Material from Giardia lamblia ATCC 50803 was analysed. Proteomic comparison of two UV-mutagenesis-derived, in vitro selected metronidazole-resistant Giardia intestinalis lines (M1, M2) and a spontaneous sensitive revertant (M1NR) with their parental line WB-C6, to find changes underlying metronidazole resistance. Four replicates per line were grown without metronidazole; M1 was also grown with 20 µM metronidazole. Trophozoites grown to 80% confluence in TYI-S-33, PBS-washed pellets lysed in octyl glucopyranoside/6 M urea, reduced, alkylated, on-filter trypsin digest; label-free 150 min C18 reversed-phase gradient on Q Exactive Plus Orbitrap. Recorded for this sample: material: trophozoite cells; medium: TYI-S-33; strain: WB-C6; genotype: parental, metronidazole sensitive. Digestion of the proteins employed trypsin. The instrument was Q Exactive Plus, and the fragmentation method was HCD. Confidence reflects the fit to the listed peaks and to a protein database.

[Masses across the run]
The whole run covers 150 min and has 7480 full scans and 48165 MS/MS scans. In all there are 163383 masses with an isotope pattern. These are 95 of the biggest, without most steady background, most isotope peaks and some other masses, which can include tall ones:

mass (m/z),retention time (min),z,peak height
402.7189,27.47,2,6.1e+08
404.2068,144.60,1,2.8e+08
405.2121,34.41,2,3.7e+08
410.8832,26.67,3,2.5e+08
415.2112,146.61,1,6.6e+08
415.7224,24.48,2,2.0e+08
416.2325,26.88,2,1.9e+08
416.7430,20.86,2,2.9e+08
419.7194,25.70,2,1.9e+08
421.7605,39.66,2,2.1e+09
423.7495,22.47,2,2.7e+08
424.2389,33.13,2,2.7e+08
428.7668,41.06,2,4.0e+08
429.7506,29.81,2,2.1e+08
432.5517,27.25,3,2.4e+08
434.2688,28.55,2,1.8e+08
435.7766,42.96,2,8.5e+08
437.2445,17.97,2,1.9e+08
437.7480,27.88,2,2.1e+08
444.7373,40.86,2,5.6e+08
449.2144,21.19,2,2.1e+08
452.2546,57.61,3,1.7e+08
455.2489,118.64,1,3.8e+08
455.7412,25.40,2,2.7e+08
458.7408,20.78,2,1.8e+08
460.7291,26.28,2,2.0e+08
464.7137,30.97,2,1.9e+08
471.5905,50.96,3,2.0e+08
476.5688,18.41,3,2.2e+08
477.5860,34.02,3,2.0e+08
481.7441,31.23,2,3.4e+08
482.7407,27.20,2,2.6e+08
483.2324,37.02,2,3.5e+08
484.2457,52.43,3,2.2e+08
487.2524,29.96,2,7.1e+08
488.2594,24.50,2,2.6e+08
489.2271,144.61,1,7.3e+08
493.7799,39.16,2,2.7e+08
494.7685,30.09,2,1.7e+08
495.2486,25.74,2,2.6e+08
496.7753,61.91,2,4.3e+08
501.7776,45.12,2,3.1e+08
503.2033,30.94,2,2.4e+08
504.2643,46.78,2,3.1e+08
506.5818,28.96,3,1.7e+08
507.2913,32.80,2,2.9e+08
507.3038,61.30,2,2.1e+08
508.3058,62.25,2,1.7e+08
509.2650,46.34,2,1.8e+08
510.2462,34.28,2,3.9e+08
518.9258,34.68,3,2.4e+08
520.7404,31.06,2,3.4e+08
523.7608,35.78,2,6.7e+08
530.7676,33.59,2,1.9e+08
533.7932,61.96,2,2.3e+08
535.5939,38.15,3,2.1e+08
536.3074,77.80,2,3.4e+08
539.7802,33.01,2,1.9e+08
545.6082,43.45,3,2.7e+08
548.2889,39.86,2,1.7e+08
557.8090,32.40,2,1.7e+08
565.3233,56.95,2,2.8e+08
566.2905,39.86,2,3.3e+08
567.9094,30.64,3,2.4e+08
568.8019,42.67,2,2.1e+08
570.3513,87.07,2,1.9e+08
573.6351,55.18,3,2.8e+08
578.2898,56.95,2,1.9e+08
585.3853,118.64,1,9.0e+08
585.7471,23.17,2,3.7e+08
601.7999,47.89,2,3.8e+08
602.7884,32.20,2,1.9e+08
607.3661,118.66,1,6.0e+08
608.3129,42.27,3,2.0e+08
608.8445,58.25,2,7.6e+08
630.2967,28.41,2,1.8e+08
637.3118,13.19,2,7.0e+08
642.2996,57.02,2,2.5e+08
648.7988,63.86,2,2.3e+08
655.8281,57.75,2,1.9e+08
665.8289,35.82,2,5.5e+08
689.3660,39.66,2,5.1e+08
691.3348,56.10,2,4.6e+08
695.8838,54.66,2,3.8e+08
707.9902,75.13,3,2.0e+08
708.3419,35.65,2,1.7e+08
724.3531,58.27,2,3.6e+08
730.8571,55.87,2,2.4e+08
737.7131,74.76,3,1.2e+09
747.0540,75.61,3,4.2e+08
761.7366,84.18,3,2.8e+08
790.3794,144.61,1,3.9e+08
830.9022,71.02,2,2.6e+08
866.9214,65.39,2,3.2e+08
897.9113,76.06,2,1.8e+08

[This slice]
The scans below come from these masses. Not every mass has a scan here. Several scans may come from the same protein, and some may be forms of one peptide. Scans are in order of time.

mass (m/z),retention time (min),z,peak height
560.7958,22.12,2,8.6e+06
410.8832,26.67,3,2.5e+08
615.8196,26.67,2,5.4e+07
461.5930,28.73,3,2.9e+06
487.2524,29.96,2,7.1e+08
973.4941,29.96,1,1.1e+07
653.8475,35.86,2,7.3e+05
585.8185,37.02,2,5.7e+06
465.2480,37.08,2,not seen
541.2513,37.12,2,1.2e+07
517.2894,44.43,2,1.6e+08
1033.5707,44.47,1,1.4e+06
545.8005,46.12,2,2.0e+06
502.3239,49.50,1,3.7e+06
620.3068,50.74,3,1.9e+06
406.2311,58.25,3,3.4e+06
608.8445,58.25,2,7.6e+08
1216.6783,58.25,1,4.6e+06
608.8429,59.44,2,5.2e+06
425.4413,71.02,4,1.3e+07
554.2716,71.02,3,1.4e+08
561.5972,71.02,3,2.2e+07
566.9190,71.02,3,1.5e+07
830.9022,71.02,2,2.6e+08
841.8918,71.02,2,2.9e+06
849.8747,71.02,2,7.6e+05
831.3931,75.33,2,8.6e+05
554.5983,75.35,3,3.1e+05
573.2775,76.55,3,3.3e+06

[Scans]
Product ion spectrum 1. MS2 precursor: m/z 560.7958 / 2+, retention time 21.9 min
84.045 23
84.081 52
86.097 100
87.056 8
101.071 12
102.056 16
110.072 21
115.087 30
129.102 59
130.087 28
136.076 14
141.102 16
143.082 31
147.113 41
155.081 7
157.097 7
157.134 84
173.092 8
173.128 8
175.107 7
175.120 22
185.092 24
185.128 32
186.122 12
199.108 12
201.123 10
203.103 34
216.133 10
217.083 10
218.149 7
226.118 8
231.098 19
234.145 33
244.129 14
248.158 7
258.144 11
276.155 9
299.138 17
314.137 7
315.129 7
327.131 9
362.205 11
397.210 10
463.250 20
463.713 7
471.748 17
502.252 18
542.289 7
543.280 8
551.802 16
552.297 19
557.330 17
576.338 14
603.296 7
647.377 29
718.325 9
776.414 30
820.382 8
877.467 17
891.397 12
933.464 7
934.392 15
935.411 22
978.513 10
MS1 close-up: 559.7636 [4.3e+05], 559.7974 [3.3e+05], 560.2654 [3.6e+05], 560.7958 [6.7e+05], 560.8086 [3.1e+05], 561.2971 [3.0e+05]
Suggested sequence: AATTEALTNTK
Probability correct: 99%
Protein: Giardin subunit beta (P15518)
Fragment ions: imm L/I (86.097), y1-H2O (129.102), imm K-NH3 (84.081), y1 (147.113), b2 (143.082), a2 (115.087), y7 (776.414), y6 (647.377), y1-NH3 (130.087), imm E-H2O (84.045), y4 (463.250), y8 (877.467), imm E (102.056), y5 (576.338), b3 (244.129), y3 (362.205), a3 (216.133), y9 (978.513), imm N (87.056), b3-H2O (226.118), y2 (248.158)

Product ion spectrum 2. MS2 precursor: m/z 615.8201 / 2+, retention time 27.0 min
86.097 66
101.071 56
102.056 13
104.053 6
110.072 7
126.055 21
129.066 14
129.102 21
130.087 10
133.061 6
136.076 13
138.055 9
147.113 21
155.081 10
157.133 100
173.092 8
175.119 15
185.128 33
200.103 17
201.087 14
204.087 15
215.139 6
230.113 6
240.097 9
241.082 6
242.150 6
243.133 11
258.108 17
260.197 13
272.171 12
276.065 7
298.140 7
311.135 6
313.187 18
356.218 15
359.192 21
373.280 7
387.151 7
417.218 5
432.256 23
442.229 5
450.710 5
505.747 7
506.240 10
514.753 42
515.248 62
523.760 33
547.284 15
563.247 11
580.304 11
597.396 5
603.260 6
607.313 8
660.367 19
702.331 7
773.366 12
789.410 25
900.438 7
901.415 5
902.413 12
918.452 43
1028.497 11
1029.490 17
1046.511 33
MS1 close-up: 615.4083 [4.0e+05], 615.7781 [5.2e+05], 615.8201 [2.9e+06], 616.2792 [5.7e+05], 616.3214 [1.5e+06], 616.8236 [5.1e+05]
Suggested sequence: AIQEEIDREK
Probability correct: 99%
Protein: Giardin subunit beta (P15518)
Fragment ions: a2 (157.133), imm L/I (86.097), y8-NH3^2 (515.248), imm Q (101.071), y7 (918.452), y8-H2O^2 (514.753), y8^2 (523.760), b2 (185.128), y8 (1046.511), y6 (789.410), y3 (432.256), y1-H2O (129.102), y1 (147.113), y5 (660.367), b3 (313.187), y8-NH3 (1029.490), internal QE (258.108), y4 (547.284), imm E (102.056), internal EI (243.133), y9^2 (580.304), y8-H2O (1028.497), y1-NH3 (130.087), internal QE-H2O (240.097), y7-H2O (900.438), internal QEE (387.151), internal EI-CO (215.139), internal IQ (242.150), internal QE-CO (230.113), b4 (442.229)

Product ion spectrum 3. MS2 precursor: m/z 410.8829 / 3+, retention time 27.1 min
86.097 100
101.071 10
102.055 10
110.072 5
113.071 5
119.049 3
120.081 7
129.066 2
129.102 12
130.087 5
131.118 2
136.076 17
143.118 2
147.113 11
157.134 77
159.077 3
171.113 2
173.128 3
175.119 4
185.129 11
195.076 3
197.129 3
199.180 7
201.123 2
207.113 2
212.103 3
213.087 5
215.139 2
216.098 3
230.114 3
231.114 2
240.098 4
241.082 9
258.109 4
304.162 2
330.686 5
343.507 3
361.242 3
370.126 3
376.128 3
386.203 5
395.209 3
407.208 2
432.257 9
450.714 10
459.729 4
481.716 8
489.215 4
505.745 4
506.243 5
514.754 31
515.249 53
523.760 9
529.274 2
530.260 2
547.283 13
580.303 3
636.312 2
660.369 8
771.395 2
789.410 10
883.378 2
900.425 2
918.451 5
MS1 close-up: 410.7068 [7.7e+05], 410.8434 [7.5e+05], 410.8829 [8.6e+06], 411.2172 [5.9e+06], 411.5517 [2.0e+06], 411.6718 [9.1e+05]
Same neutral mass as scan 2, at another charge and at about the same time. Shared peaks include that scan's y1, y3, y4, y5, y6, y7, y8^2 and y9^2.
Suggested sequence: AIQEEIDREK
Probability correct: 99%
Protein: Giardin subunit beta (P15518)
Fragment ions: imm L/I (86.097), a2 (157.134), y8-NH3^2 (515.249), y8-H2O^2 (514.754), y4 (547.283), y1-H2O (129.102), y1 (147.113), b2 (185.129), imm E (102.055), imm Q (101.071), y6 (789.410), y3 (432.257), y8^2 (523.760), y5 (660.369), y7 (918.451), y1-NH3 (130.087), y5^2 (330.686), y6-H2O^2 (386.203), internal QE-H2O (240.098), y7^2 (459.729), internal QE (258.109), y6^2 (395.209), internal QE-CO (230.114), y9^2 (580.303), y6-H2O (771.395), y4-H2O (529.274), y4-NH3 (530.260)

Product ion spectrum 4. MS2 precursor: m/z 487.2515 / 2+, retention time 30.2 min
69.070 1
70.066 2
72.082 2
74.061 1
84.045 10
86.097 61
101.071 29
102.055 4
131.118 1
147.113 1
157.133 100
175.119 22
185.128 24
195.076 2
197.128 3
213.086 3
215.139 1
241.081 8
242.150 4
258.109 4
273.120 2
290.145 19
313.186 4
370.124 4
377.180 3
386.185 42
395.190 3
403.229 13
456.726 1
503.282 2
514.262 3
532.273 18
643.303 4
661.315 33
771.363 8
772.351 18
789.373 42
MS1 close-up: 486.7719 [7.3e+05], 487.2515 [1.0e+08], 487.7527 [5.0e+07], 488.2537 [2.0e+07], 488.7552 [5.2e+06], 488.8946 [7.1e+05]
Against scan 2, the neutral mass is about 257.14 Da lighter. The peaks in common include that scan's b2 and b3. Moved by the same mass: scan 2's y3 to 175.119 (y1 here), y4 to 290.145 (y2 here), y5 to 403.229 (y3 here), y6 to 532.273 (y4 here), y7 to 661.315 (y5 here).
Suggested sequence: AIQEEIDR
Probability correct: 99%
Protein: Giardin subunit beta (P15518)
Fragment ions: a2 (157.133), imm L/I (86.097), y6-H2O^2 (386.185), y6 (789.373), y5 (661.315), imm Q (101.071), b2 (185.128), y1 (175.119), y2 (290.145), y4 (532.273), y6-NH3 (772.351), y3 (403.229), imm E-H2O (84.045), y6-H2O (771.363), y5-H2O (643.303), b3 (313.186), imm E (102.055), internal QE (258.109), internal IQ (242.150), y4-H2O (514.262), y6^2 (395.190), y2-NH3 (273.120)

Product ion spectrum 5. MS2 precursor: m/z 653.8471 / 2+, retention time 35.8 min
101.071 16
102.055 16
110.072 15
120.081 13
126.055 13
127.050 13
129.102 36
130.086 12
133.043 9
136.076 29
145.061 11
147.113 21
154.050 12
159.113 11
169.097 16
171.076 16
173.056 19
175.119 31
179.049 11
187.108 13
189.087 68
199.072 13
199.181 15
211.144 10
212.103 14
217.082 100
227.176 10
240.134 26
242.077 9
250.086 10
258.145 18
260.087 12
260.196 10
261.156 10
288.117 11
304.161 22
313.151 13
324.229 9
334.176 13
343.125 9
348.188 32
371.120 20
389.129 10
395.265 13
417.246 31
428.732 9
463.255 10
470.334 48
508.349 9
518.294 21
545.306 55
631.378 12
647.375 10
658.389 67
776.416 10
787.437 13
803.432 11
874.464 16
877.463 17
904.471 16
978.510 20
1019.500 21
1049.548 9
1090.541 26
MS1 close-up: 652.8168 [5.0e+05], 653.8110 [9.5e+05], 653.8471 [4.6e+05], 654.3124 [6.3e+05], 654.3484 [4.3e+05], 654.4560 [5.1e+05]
Relative to scan 1, this peptide measures about 186.10 Da heavier. Recurring here: that scan's y1, y4, y6, y7, y8 and y9.
Suggested sequence: VSAATTEALTNTK
Probability correct: 99%
Protein: Giardin subunit beta (P15518)
Fragment ions: y1-H2O (129.102), b3-H2O (240.134), y1 (147.113), y9 (978.510), b3 (258.145), y8 (877.463), b2-H2O (169.097), imm E (102.055), b2 (187.108), y1-NH3 (130.086), a2 (159.113), y7 (776.416), y6 (647.375), y4 (463.255), y10 (1049.548)

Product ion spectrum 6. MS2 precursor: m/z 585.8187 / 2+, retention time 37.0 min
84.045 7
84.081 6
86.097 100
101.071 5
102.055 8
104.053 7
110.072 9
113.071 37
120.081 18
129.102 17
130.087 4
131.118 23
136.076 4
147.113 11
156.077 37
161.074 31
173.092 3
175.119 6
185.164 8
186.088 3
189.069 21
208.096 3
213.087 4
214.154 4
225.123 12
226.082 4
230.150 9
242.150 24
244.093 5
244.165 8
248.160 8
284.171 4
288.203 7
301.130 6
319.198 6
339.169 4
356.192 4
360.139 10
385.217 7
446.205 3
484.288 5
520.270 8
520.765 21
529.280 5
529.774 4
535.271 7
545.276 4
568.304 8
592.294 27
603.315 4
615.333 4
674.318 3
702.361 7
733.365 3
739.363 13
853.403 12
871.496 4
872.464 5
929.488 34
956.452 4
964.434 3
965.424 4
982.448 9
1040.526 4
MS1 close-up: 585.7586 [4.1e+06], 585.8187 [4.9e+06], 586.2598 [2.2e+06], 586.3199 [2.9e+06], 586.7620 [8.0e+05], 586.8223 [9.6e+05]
Suggested sequence: IQGGLSMVTKH
Probability correct: 99%
Protein: Giardin subunit beta (P15518)
Fragment ions: imm L/I (86.097), y1 (156.077), y9 (929.488), b2 (242.150), y10-NH3^2 (520.765), b2-NH3 (225.123), internal TK (230.150), imm H (110.072), y10-H2O^2 (520.270), y3 (385.217), imm Q-NH3 (84.045), y6 (702.361), imm M (104.053), imm K-NH3 (84.081), y10^2 (529.280), y8 (872.464), y4 (484.288), imm Q (101.071), b4 (356.192), y2 (284.171), y5 (615.333), y10-NH3 (1040.526), a2 (214.154), b4-NH3 (339.169), internal QG (186.088)

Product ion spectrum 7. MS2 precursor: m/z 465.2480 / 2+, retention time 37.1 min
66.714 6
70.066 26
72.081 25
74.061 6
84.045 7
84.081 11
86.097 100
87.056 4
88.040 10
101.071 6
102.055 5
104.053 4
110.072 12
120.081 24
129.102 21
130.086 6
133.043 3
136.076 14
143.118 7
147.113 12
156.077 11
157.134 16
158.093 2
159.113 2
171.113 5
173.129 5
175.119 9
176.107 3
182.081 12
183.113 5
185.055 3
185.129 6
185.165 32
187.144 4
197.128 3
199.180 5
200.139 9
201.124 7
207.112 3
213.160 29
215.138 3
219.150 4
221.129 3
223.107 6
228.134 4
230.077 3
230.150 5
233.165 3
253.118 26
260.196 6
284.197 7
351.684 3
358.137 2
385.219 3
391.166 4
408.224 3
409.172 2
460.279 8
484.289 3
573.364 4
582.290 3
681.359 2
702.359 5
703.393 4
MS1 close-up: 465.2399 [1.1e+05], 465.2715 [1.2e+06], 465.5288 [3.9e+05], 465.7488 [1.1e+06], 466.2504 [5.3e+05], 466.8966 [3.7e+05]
Against scan 6, the neutral mass is about 241.14 Da lighter. The peaks in common include scan 6's y1, y3, y4 and y6.
Suggested sequence: GGLSMVTKH
Probability correct: 55%
Protein: Giardin subunit beta (P15518), if the peptide is right
Fragment ions: imm L/I (86.097), imm V (72.081), imm H (110.072), y1 (156.077), imm K-NH3 (84.081), a3 (200.139), imm T (74.061), y6 (702.359), a2 (87.056), b3 (228.134), imm M (104.053), y6^2 (351.684), y4 (484.289), y7^2 (408.224), y3 (385.219)

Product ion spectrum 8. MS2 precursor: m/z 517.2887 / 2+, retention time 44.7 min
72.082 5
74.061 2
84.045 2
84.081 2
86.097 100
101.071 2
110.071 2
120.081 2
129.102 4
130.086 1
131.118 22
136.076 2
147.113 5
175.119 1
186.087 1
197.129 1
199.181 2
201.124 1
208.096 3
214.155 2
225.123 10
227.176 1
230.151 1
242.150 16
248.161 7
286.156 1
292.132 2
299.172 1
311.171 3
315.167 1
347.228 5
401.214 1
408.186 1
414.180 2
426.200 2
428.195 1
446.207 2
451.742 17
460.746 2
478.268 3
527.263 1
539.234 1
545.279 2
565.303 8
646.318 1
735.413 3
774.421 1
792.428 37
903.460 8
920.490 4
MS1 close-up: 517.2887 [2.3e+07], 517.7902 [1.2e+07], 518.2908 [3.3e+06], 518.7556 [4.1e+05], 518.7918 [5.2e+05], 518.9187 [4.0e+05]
Against scan 6, this peptide measures about 137.06 Da lighter. The peaks in common include that scan's b2. Moved by the same mass: scan 6's y2 to 147.113 (y1 here), y3 to 248.161 (y2 here), y4 to 347.228 (y3 here), y5 to 478.268 (y4 here), y6 to 565.303 (y5 here).
Suggested sequence: IQGGLSMVTK
Probability correct: 99%
Protein: Giardin subunit beta (P15518)
Fragment ions: imm L/I (86.097), y8 (792.428), y9-H2O^2 (451.742), b2 (242.150), b2-NH3 (225.123), y5 (565.303), y9-NH3 (903.460), y2 (248.161), y1 (147.113), imm V (72.082), y3 (347.228), y9 (920.490), y1-H2O (129.102), y4 (478.268), y7 (735.413), imm Q (101.071), imm K-NH3 (84.081), a2 (214.155), imm Q-NH3 (84.045), y9^2 (460.746), imm T (74.061), y8-H2O (774.421), internal QG (186.087), y1-NH3 (130.086), internal LS (201.124), b3 (299.172), internal GGLS (315.167), y2-H2O (230.151)

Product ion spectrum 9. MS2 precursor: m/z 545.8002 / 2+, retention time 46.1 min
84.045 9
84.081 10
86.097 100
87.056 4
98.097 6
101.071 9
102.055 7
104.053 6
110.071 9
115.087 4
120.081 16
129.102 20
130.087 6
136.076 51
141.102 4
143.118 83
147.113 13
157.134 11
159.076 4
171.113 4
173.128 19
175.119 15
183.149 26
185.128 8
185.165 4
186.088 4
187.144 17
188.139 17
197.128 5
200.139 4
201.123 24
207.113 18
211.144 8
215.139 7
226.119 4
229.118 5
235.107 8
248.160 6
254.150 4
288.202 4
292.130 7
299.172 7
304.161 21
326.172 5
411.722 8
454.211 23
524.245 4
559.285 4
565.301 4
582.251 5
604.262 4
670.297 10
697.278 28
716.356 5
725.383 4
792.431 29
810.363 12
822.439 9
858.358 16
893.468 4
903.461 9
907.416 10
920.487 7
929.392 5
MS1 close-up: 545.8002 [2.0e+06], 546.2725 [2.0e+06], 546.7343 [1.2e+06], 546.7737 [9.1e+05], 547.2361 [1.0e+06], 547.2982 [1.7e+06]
Against scan 8, the neutral mass is about 57.02 Da heavier. Recurring here: scan 8's y1, y2, y5, y8 and y9. Moved by the same mass: scan 8's b2 to 299.172.
Suggested sequence: [Carbamidomethyl]-IQGGLSMVTK
Probability correct: 70%
Protein: Giardin subunit beta (P15518), if the peptide is right
Fragment ions: imm L/I (86.097), a1 (143.118), y8 (792.431), y1-H2O (129.102), y1 (147.113), imm K-NH3 (84.081), y9-NH3 (903.461), imm Q-NH3 (84.045), imm Q (101.071), y9 (920.487), b2 (299.172), y1-NH3 (130.087), imm M (104.053), y2 (248.160), y5 (565.301), b1 (171.113)

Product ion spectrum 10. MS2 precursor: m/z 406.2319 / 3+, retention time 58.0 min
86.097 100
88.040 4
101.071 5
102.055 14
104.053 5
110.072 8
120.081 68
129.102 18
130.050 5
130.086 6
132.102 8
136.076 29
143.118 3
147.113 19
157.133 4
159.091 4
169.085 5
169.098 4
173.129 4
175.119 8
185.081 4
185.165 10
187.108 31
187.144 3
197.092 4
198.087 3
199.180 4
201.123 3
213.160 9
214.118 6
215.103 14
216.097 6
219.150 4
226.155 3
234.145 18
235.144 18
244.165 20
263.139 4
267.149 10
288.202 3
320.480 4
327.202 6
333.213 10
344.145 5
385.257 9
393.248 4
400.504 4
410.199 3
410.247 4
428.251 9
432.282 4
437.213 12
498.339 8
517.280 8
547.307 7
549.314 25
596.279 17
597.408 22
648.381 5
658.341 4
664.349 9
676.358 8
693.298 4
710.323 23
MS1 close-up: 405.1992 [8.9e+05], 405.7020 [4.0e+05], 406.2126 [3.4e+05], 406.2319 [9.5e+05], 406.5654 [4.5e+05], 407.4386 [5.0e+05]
Suggested sequence: IVNTLEDVVSK
Probability correct: 99%
Protein: Giardin subunit beta (P15518)
Fragment ions: imm L/I (86.097), y1 (147.113), y1-H2O (129.102), y2 (234.145), imm E (102.055), a2 (185.165), y3 (333.213), b2 (213.160), b4 (428.251), y5 (547.307), y1-NH3 (130.086), b3 (327.202), internal EDV (344.145), y4 (432.282), y6-H2O (658.341), imm D (88.040)

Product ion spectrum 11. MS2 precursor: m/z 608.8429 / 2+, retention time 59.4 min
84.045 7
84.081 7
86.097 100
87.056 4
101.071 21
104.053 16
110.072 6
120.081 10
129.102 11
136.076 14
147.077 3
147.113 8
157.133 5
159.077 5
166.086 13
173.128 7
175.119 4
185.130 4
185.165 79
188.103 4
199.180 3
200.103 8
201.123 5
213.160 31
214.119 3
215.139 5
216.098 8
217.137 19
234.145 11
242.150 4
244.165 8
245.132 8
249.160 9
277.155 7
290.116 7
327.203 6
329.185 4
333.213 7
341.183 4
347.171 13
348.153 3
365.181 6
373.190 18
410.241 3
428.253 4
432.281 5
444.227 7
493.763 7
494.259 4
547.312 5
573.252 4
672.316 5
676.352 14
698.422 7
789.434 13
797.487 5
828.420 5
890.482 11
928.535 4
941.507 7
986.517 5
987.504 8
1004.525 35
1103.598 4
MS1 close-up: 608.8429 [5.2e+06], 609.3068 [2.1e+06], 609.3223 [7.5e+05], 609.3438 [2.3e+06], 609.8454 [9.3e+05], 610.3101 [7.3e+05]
Same neutral mass as scan 10, at another charge. Shared peaks include scan 10's b2, b3, b4, y1, y2, y3, y4 and y5.
Suggested sequence: IVNTLEDVVSK
Probability correct: 99%
Protein: Giardin subunit beta (P15518)
Fragment ions: imm L/I (86.097), a2 (185.165), y9 (1004.525), b2 (213.160), y6 (676.352), y7 (789.434), y8 (890.482), y2 (234.145), y1-H2O (129.102), y1 (147.113), y9-NH3 (987.504), internal NT (216.098), y3 (333.213), imm E-H2O (84.045), imm K-NH3 (84.081), y9-H2O^2 (493.763), b3 (327.203), y4 (432.281), y5 (547.312), internal TL (215.139), y9-H2O (986.517), y10 (1103.598), internal NT-CO (188.103), imm N (87.056), b4 (428.253), internal VN (214.119), b4-H2O (410.241)

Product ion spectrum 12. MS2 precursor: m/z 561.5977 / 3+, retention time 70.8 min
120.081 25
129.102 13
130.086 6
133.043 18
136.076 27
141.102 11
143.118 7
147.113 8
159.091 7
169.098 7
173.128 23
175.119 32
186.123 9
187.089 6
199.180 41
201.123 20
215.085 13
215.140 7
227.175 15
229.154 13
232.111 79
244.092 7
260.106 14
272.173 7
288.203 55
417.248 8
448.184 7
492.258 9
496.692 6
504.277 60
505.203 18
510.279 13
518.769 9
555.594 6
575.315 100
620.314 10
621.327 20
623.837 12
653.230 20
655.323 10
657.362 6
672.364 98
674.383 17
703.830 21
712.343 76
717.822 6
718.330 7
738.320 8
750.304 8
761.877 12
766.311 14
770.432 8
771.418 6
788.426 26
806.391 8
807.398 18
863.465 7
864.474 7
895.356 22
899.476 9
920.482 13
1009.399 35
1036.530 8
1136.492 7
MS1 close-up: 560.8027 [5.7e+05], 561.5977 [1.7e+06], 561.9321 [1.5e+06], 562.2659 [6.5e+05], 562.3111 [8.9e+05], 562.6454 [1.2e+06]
Suggested sequence: C[Carbamidomethyl]VNEQLENVASEIR + a sodium ion in place of a proton (+21.982 Da) (site open)
Probability correct: 90%
Protein: Giardin subunit beta (P15518)
Fragment ions: y5 (575.315), a2 (232.111), y12^2 (712.343), y4 (504.277), y2 (288.203), b8 (1009.399), y1 (175.119), y7 (788.426), b7 (895.356), y12-NH3^2 (703.830), b5 (653.230), a1 (133.043), y6 (674.383), b6 (766.311), b2 (260.106), y13^2 (761.877), y11^2 (655.323), y3 (417.248), a6 (738.320), internal EN (244.092), y6-NH3 (657.362), prec-H2O^3 (555.594)

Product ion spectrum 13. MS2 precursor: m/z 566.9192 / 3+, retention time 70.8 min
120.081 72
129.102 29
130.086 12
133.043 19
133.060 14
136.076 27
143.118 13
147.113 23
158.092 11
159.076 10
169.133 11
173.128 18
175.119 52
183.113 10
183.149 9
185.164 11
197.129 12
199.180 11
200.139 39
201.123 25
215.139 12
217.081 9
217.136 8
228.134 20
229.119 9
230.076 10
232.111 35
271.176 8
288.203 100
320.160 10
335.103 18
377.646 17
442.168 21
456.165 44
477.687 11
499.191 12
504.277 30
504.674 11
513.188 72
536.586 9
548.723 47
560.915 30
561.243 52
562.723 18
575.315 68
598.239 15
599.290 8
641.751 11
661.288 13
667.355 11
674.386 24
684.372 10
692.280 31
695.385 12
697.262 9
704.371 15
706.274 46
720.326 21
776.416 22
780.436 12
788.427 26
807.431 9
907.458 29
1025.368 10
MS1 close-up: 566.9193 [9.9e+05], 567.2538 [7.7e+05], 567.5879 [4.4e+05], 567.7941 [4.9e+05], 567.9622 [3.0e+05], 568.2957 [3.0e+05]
Relative to scan 12, this peptide measures about 15.96 Da heavier. The peaks in common include scan 12's y1, y2, y4, y5, y6 and y7. Moved by the same mass, divided by the ion's charge: that scan's b8 to 1025.368, y12^2 to 720.326.
Suggested sequence: C[Carbamidomethyl]VNEQLENVASEIR plus a calcium ion in place of two protons (+37.947 Da), site not determined
Probability correct: 90%
Protein: Giardin subunit beta (P15518)
Fragment ions: y2 (288.203), y5 (575.315), prec-NH3^3 (561.243), y1 (175.119), a2 (232.111), y4 (504.277), prec-H2O^3 (560.915), y7 (788.427), y6 (674.386), y12^2 (720.326), a1 (133.043), y1-NH3 (158.092), b8 (1025.368), y2-NH3 (271.176)

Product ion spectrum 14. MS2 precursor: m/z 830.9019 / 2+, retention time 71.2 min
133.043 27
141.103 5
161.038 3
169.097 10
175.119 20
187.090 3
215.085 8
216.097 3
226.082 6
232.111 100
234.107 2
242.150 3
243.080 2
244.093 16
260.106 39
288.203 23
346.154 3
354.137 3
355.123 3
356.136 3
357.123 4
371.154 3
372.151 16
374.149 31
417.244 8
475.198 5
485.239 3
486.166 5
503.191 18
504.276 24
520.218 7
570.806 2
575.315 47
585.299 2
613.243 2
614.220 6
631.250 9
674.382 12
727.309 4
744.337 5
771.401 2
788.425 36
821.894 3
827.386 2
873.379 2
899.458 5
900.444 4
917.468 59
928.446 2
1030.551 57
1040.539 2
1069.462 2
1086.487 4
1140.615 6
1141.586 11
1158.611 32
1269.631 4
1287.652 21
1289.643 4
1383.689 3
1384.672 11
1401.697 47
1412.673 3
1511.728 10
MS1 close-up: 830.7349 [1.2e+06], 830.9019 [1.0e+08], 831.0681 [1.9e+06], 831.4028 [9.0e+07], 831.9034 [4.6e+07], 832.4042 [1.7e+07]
Against scan 12, this peptide measures about 21.98 Da lighter. Shared peaks include that scan's b2, y1, y2, y3, y4, y5, y6 and y7. Shifted by that mass: scan 12's b5 to 631.250, b6 to 744.337, b7 to 873.379.
Suggested sequence: C[Carbamidomethyl]VNEQLENVASEIR
Probability correct: 99%
Protein: Giardin subunit beta (P15518)
Fragment ions: a2 (232.111), y8 (917.468), y9 (1030.551), y12 (1401.697), y5 (575.315), b2 (260.106), y7 (788.425), y10 (1158.611), b3 (374.149), a1 (133.043), y4 (504.276), y2 (288.203), y11 (1287.652), y1 (175.119), b4 (503.191), internal NE (244.093), internal NEQ (372.151), y6 (674.382), y10-NH3 (1141.586), y12-NH3 (1384.672), b5 (631.250), y3 (417.244), b5-NH3 (614.220), internal NE-H2O (226.082), b6 (744.337), b4-NH3 (486.166), y8-H2O (899.458), a4 (475.198), b9 (1086.487), y11-H2O (1269.631), b6-NH3 (727.309), b3-NH3 (357.123), y8-NH3 (900.444), a3 (346.154), prec-H2O^2 (821.894), internal QL (242.150), internal NEQ-H2O (354.137), internal NE-CO (216.097), b3-H2O (356.136), y12-H2O (1383.689), b5-H2O (613.243), b9-NH3 (1069.462), y7-NH3 (771.401), b7 (873.379), y10-H2O^2 (570.806)

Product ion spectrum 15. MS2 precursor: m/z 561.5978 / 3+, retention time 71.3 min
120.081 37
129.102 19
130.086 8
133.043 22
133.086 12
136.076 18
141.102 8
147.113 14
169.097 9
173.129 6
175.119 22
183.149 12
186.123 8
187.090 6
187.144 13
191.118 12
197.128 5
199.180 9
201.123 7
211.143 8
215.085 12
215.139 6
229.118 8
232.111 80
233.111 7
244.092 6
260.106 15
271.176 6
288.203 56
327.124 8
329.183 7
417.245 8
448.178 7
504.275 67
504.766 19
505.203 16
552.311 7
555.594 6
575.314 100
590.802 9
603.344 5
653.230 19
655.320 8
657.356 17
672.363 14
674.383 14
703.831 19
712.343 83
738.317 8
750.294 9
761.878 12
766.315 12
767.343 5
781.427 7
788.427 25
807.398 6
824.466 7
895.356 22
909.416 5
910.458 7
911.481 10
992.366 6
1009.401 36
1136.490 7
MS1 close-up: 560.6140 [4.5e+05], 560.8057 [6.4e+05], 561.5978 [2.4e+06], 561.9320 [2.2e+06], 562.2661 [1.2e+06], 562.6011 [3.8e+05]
Same precursor as scan 12. Recurring here: that scan's y3, y4, y5, y6, y7, y11^2, y12^2 and y13^2.
Suggested sequence: C[Carbamidomethyl]VNEQLENVASEIR, carrying a sodium ion in place of a proton (+21.982 Da) at an undetermined site
Probability correct: 90%
Protein: Giardin subunit beta (P15518)
Fragment ions: y5 (575.314), y12^2 (712.343), a2 (232.111), y4 (504.275), y2 (288.203), b8 (1009.401), y7 (788.427), y1 (175.119), b7 (895.356), a1 (133.043), b5 (653.230), y12-NH3^2 (703.831), y6-NH3 (657.356), b2 (260.106), y6 (674.383), y13^2 (761.878), b6 (766.315), y3 (417.245), y11^2 (655.320), a6 (738.317), y6-NH3^2 (329.183), b8-NH3 (992.366), internal EN (244.092), y2-NH3 (271.176), prec-H2O^3 (555.594)

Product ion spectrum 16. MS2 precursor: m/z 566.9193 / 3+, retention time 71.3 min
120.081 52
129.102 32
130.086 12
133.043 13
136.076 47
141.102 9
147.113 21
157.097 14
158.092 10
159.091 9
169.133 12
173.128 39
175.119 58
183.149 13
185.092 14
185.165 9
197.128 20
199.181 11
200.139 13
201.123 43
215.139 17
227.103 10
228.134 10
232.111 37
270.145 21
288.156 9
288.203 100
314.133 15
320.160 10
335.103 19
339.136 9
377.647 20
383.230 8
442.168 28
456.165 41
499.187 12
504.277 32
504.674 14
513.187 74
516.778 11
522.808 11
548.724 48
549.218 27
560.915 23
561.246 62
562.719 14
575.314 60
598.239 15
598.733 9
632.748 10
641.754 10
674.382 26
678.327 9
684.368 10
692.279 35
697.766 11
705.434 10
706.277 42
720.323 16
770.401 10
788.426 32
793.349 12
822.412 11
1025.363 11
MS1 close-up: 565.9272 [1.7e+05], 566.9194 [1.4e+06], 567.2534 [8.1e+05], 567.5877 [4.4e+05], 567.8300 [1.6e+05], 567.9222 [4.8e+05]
The same precursor as scan 13. Recurring here: scan 13's b8, y1, y2, y4, y5, y6, y7 and y12^2.
Suggested sequence: C[Carbamidomethyl]VNEQLENVASEIR with a calcium ion in place of two protons (+37.947 Da) (unlocalised)
Probability correct: 90%
Protein: Giardin subunit beta (P15518)
Fragment ions: y2 (288.203), prec-NH3^3 (561.246), y5 (575.314), y1 (175.119), a2 (232.111), y4 (504.277), y7 (788.426), y6 (674.382), prec-H2O^3 (560.915), y12^2 (720.323), a1 (133.043), b8 (1025.363), y1-NH3 (158.092)

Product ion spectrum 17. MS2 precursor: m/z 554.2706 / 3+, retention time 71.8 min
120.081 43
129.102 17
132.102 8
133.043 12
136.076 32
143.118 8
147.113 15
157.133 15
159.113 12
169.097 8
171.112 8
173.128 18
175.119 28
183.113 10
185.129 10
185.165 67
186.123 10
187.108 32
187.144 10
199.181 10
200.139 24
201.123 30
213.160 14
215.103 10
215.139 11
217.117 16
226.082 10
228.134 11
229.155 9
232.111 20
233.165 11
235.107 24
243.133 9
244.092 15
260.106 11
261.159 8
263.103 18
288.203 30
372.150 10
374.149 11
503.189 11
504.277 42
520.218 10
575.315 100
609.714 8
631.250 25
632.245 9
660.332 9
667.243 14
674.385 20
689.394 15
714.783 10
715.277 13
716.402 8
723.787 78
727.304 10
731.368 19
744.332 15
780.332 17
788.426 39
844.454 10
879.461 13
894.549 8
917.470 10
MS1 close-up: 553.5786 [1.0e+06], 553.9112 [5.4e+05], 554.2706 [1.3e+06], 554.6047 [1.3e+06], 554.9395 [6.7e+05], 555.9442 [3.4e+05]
Same neutral mass as scan 14, in a different charge state. The peaks in common include scan 14's b6, y1, y2, y4, y5, y6, y7 and y8.
Suggested sequence: C[Carbamidomethyl]VNEQLENVASEIR
Probability correct: 99%
Protein: Giardin subunit beta (P15518)
Fragment ions: y5 (575.315), y4 (504.277), y7 (788.426), y2 (288.203), y1 (175.119), b5 (631.250), a2 (232.111), y6 (674.385), b6 (744.332), a1 (133.043), b2 (260.106), b4 (503.189), b3 (374.149), b6-NH3 (727.304), internal NEQ (372.150), y8 (917.470)

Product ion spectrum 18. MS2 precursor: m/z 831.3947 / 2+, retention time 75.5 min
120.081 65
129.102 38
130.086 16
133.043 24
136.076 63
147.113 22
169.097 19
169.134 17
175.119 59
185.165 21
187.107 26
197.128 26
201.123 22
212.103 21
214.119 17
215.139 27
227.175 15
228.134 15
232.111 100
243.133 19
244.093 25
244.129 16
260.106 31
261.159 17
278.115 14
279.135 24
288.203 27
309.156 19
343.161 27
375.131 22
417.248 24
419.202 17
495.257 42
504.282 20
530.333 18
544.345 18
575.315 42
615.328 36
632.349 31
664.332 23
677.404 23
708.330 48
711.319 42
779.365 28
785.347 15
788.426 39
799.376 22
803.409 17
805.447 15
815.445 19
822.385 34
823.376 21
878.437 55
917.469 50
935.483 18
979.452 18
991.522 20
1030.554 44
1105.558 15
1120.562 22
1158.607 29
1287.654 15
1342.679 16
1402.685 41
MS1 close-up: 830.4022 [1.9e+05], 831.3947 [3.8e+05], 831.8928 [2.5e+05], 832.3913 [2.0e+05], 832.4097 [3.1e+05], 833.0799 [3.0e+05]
Suggested sequence: C[Carbamidomethyl]VDEQLENVASEIR
Probability correct: 99%
Protein: Giardin subunit beta (P15518) (or a close relative)
Fragment ions: a2 (232.111), y1 (175.119), y8 (917.469), y9 (1030.554), y5 (575.315), y12 (1402.685), y7 (788.426), prec-H2O^2 (822.385), b2 (260.106), y10 (1158.607), y2 (288.203), internal ENV (343.161), y3 (417.248), a1 (133.043), b3 (375.131), y4 (504.282), y11 (1287.654)

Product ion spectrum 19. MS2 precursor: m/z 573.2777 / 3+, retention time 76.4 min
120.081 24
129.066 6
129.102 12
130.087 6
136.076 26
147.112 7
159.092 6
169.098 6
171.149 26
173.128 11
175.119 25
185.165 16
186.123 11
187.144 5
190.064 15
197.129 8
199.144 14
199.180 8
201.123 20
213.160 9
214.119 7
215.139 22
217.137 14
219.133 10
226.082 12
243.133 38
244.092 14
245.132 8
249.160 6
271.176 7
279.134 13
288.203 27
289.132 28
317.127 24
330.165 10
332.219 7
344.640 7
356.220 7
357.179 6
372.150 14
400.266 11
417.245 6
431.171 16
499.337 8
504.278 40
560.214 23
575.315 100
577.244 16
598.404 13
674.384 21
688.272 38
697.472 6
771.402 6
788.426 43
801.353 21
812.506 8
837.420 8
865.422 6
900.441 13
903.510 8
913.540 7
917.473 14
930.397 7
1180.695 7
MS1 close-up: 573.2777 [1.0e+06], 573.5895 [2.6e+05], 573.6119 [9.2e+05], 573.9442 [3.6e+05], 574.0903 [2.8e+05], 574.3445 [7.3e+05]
Compared with scan 17, the neutral mass is about 57.02 Da heavier. Recurring here: scan 17's y1, y2, y4, y5, y6, y7 and y8. Shifted by that mass: scan 17's b2 to 317.127, b3 to 431.171, b4 to 560.214, b5 to 688.272, b6 to 801.353.
Suggested sequence: [Carbamidomethyl]-C[Carbamidomethyl]VNEQLENVASEIR
Probability correct: 75%
Protein: Giardin subunit beta (P15518), if the peptide is right
Fragment ions: y5 (575.315), y7 (788.426), y4 (504.278), b5 (688.272), internal LE (243.133), a2 (289.132), y2 (288.203), y1 (175.119), b2 (317.127), b4 (560.214), internal LE-CO (215.139), b6 (801.353), y6 (674.384), b3 (431.171), a1 (190.064), y8 (917.473), internal NEQ (372.150), internal NE (244.092), y8-NH3 (900.441), internal NE-H2O (226.082), internal VN-CO (186.123), internal SEI (330.165), y2-NH3 (271.176), b7 (930.397), internal VN (214.119), internal LEN (357.179), y7-NH3 (771.402), y3 (417.245)

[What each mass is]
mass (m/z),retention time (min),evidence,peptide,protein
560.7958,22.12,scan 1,AATTEALTNTK,Giardin subunit beta (P15518)
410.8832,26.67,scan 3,AIQEEIDREK,Giardin subunit beta (P15518)
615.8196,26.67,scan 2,AIQEEIDREK,Giardin subunit beta (P15518)
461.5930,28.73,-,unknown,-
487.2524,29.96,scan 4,AIQEEIDR,Giardin subunit beta (P15518)
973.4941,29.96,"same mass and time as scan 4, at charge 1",AIQEEIDR,Giardin subunit beta (P15518)
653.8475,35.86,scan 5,VSAATTEALTNTK,Giardin subunit beta (P15518)
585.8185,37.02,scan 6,IQGGLSMVTKH,Giardin subunit beta (P15518)
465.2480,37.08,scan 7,GGLSMVTKH (uncertain),"Giardin subunit beta (P15518), if the peptide is right"
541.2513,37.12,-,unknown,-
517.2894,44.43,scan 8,IQGGLSMVTK,Giardin subunit beta (P15518)
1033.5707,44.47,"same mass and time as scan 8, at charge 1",IQGGLSMVTK,Giardin subunit beta (P15518)
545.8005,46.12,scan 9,[Carbamidomethyl]-IQGGLSMVTK (uncertain),"Giardin subunit beta (P15518), if the peptide is right"
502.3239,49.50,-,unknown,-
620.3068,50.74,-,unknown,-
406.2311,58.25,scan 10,IVNTLEDVVSK,Giardin subunit beta (P15518)
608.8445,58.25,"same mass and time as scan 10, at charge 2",IVNTLEDVVSK,Giardin subunit beta (P15518)
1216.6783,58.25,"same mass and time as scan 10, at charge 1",IVNTLEDVVSK,Giardin subunit beta (P15518)
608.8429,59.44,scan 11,IVNTLEDVVSK,Giardin subunit beta (P15518)
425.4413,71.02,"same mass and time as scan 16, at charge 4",C[Carbamidomethyl]VNEQLENVASEIR with a calcium ion in place of two protons (+37.947 Da); the site is not settled,Giardin subunit beta (P15518)
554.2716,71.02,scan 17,C[Carbamidomethyl]VNEQLENVASEIR,Giardin subunit beta (P15518)
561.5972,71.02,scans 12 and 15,C[Carbamidomethyl]VNEQLENVASEIR with a sodium ion in place of a proton (+21.982 Da) (unlocalised),Giardin subunit beta (P15518)
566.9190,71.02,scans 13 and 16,C[Carbamidomethyl]VNEQLENVASEIR + a calcium ion in place of two protons (+37.947 Da) (site open),Giardin subunit beta (P15518)
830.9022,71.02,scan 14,C[Carbamidomethyl]VNEQLENVASEIR,Giardin subunit beta (P15518)
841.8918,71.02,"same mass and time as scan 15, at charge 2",C[Carbamidomethyl]VNEQLENVASEIR with a sodium ion in place of a proton (+21.982 Da) (unlocalised),Giardin subunit beta (P15518)
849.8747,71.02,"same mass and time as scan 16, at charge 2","C[Carbamidomethyl]VNEQLENVASEIR and a calcium ion in place of two protons (+37.947 Da), position not fixed by the fragments",Giardin subunit beta (P15518)
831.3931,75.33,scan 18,C[Carbamidomethyl]VDEQLENVASEIR,Giardin subunit beta (P15518) (or a close relative)
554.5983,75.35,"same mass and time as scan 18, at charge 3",C[Carbamidomethyl]VDEQLENVASEIR,Giardin subunit beta (P15518) (or a close relative)
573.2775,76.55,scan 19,[Carbamidomethyl]-C[Carbamidomethyl]VNEQLENVASEIR (uncertain),"Giardin subunit beta (P15518), if the peptide is right"

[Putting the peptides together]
- Scans 1, 2, 3, 4, 5, 6, 8, 10, 11, 12, 13, 14, 15, 16, 17 and 18: 9 peptides of Giardin subunit beta (P15518). These scans cover residues 201-213, 218-241 and 251-272 of its 273 residues. 1 of the peptides could also come from a close relative. Scans 7, 9 and 19 may belong here too.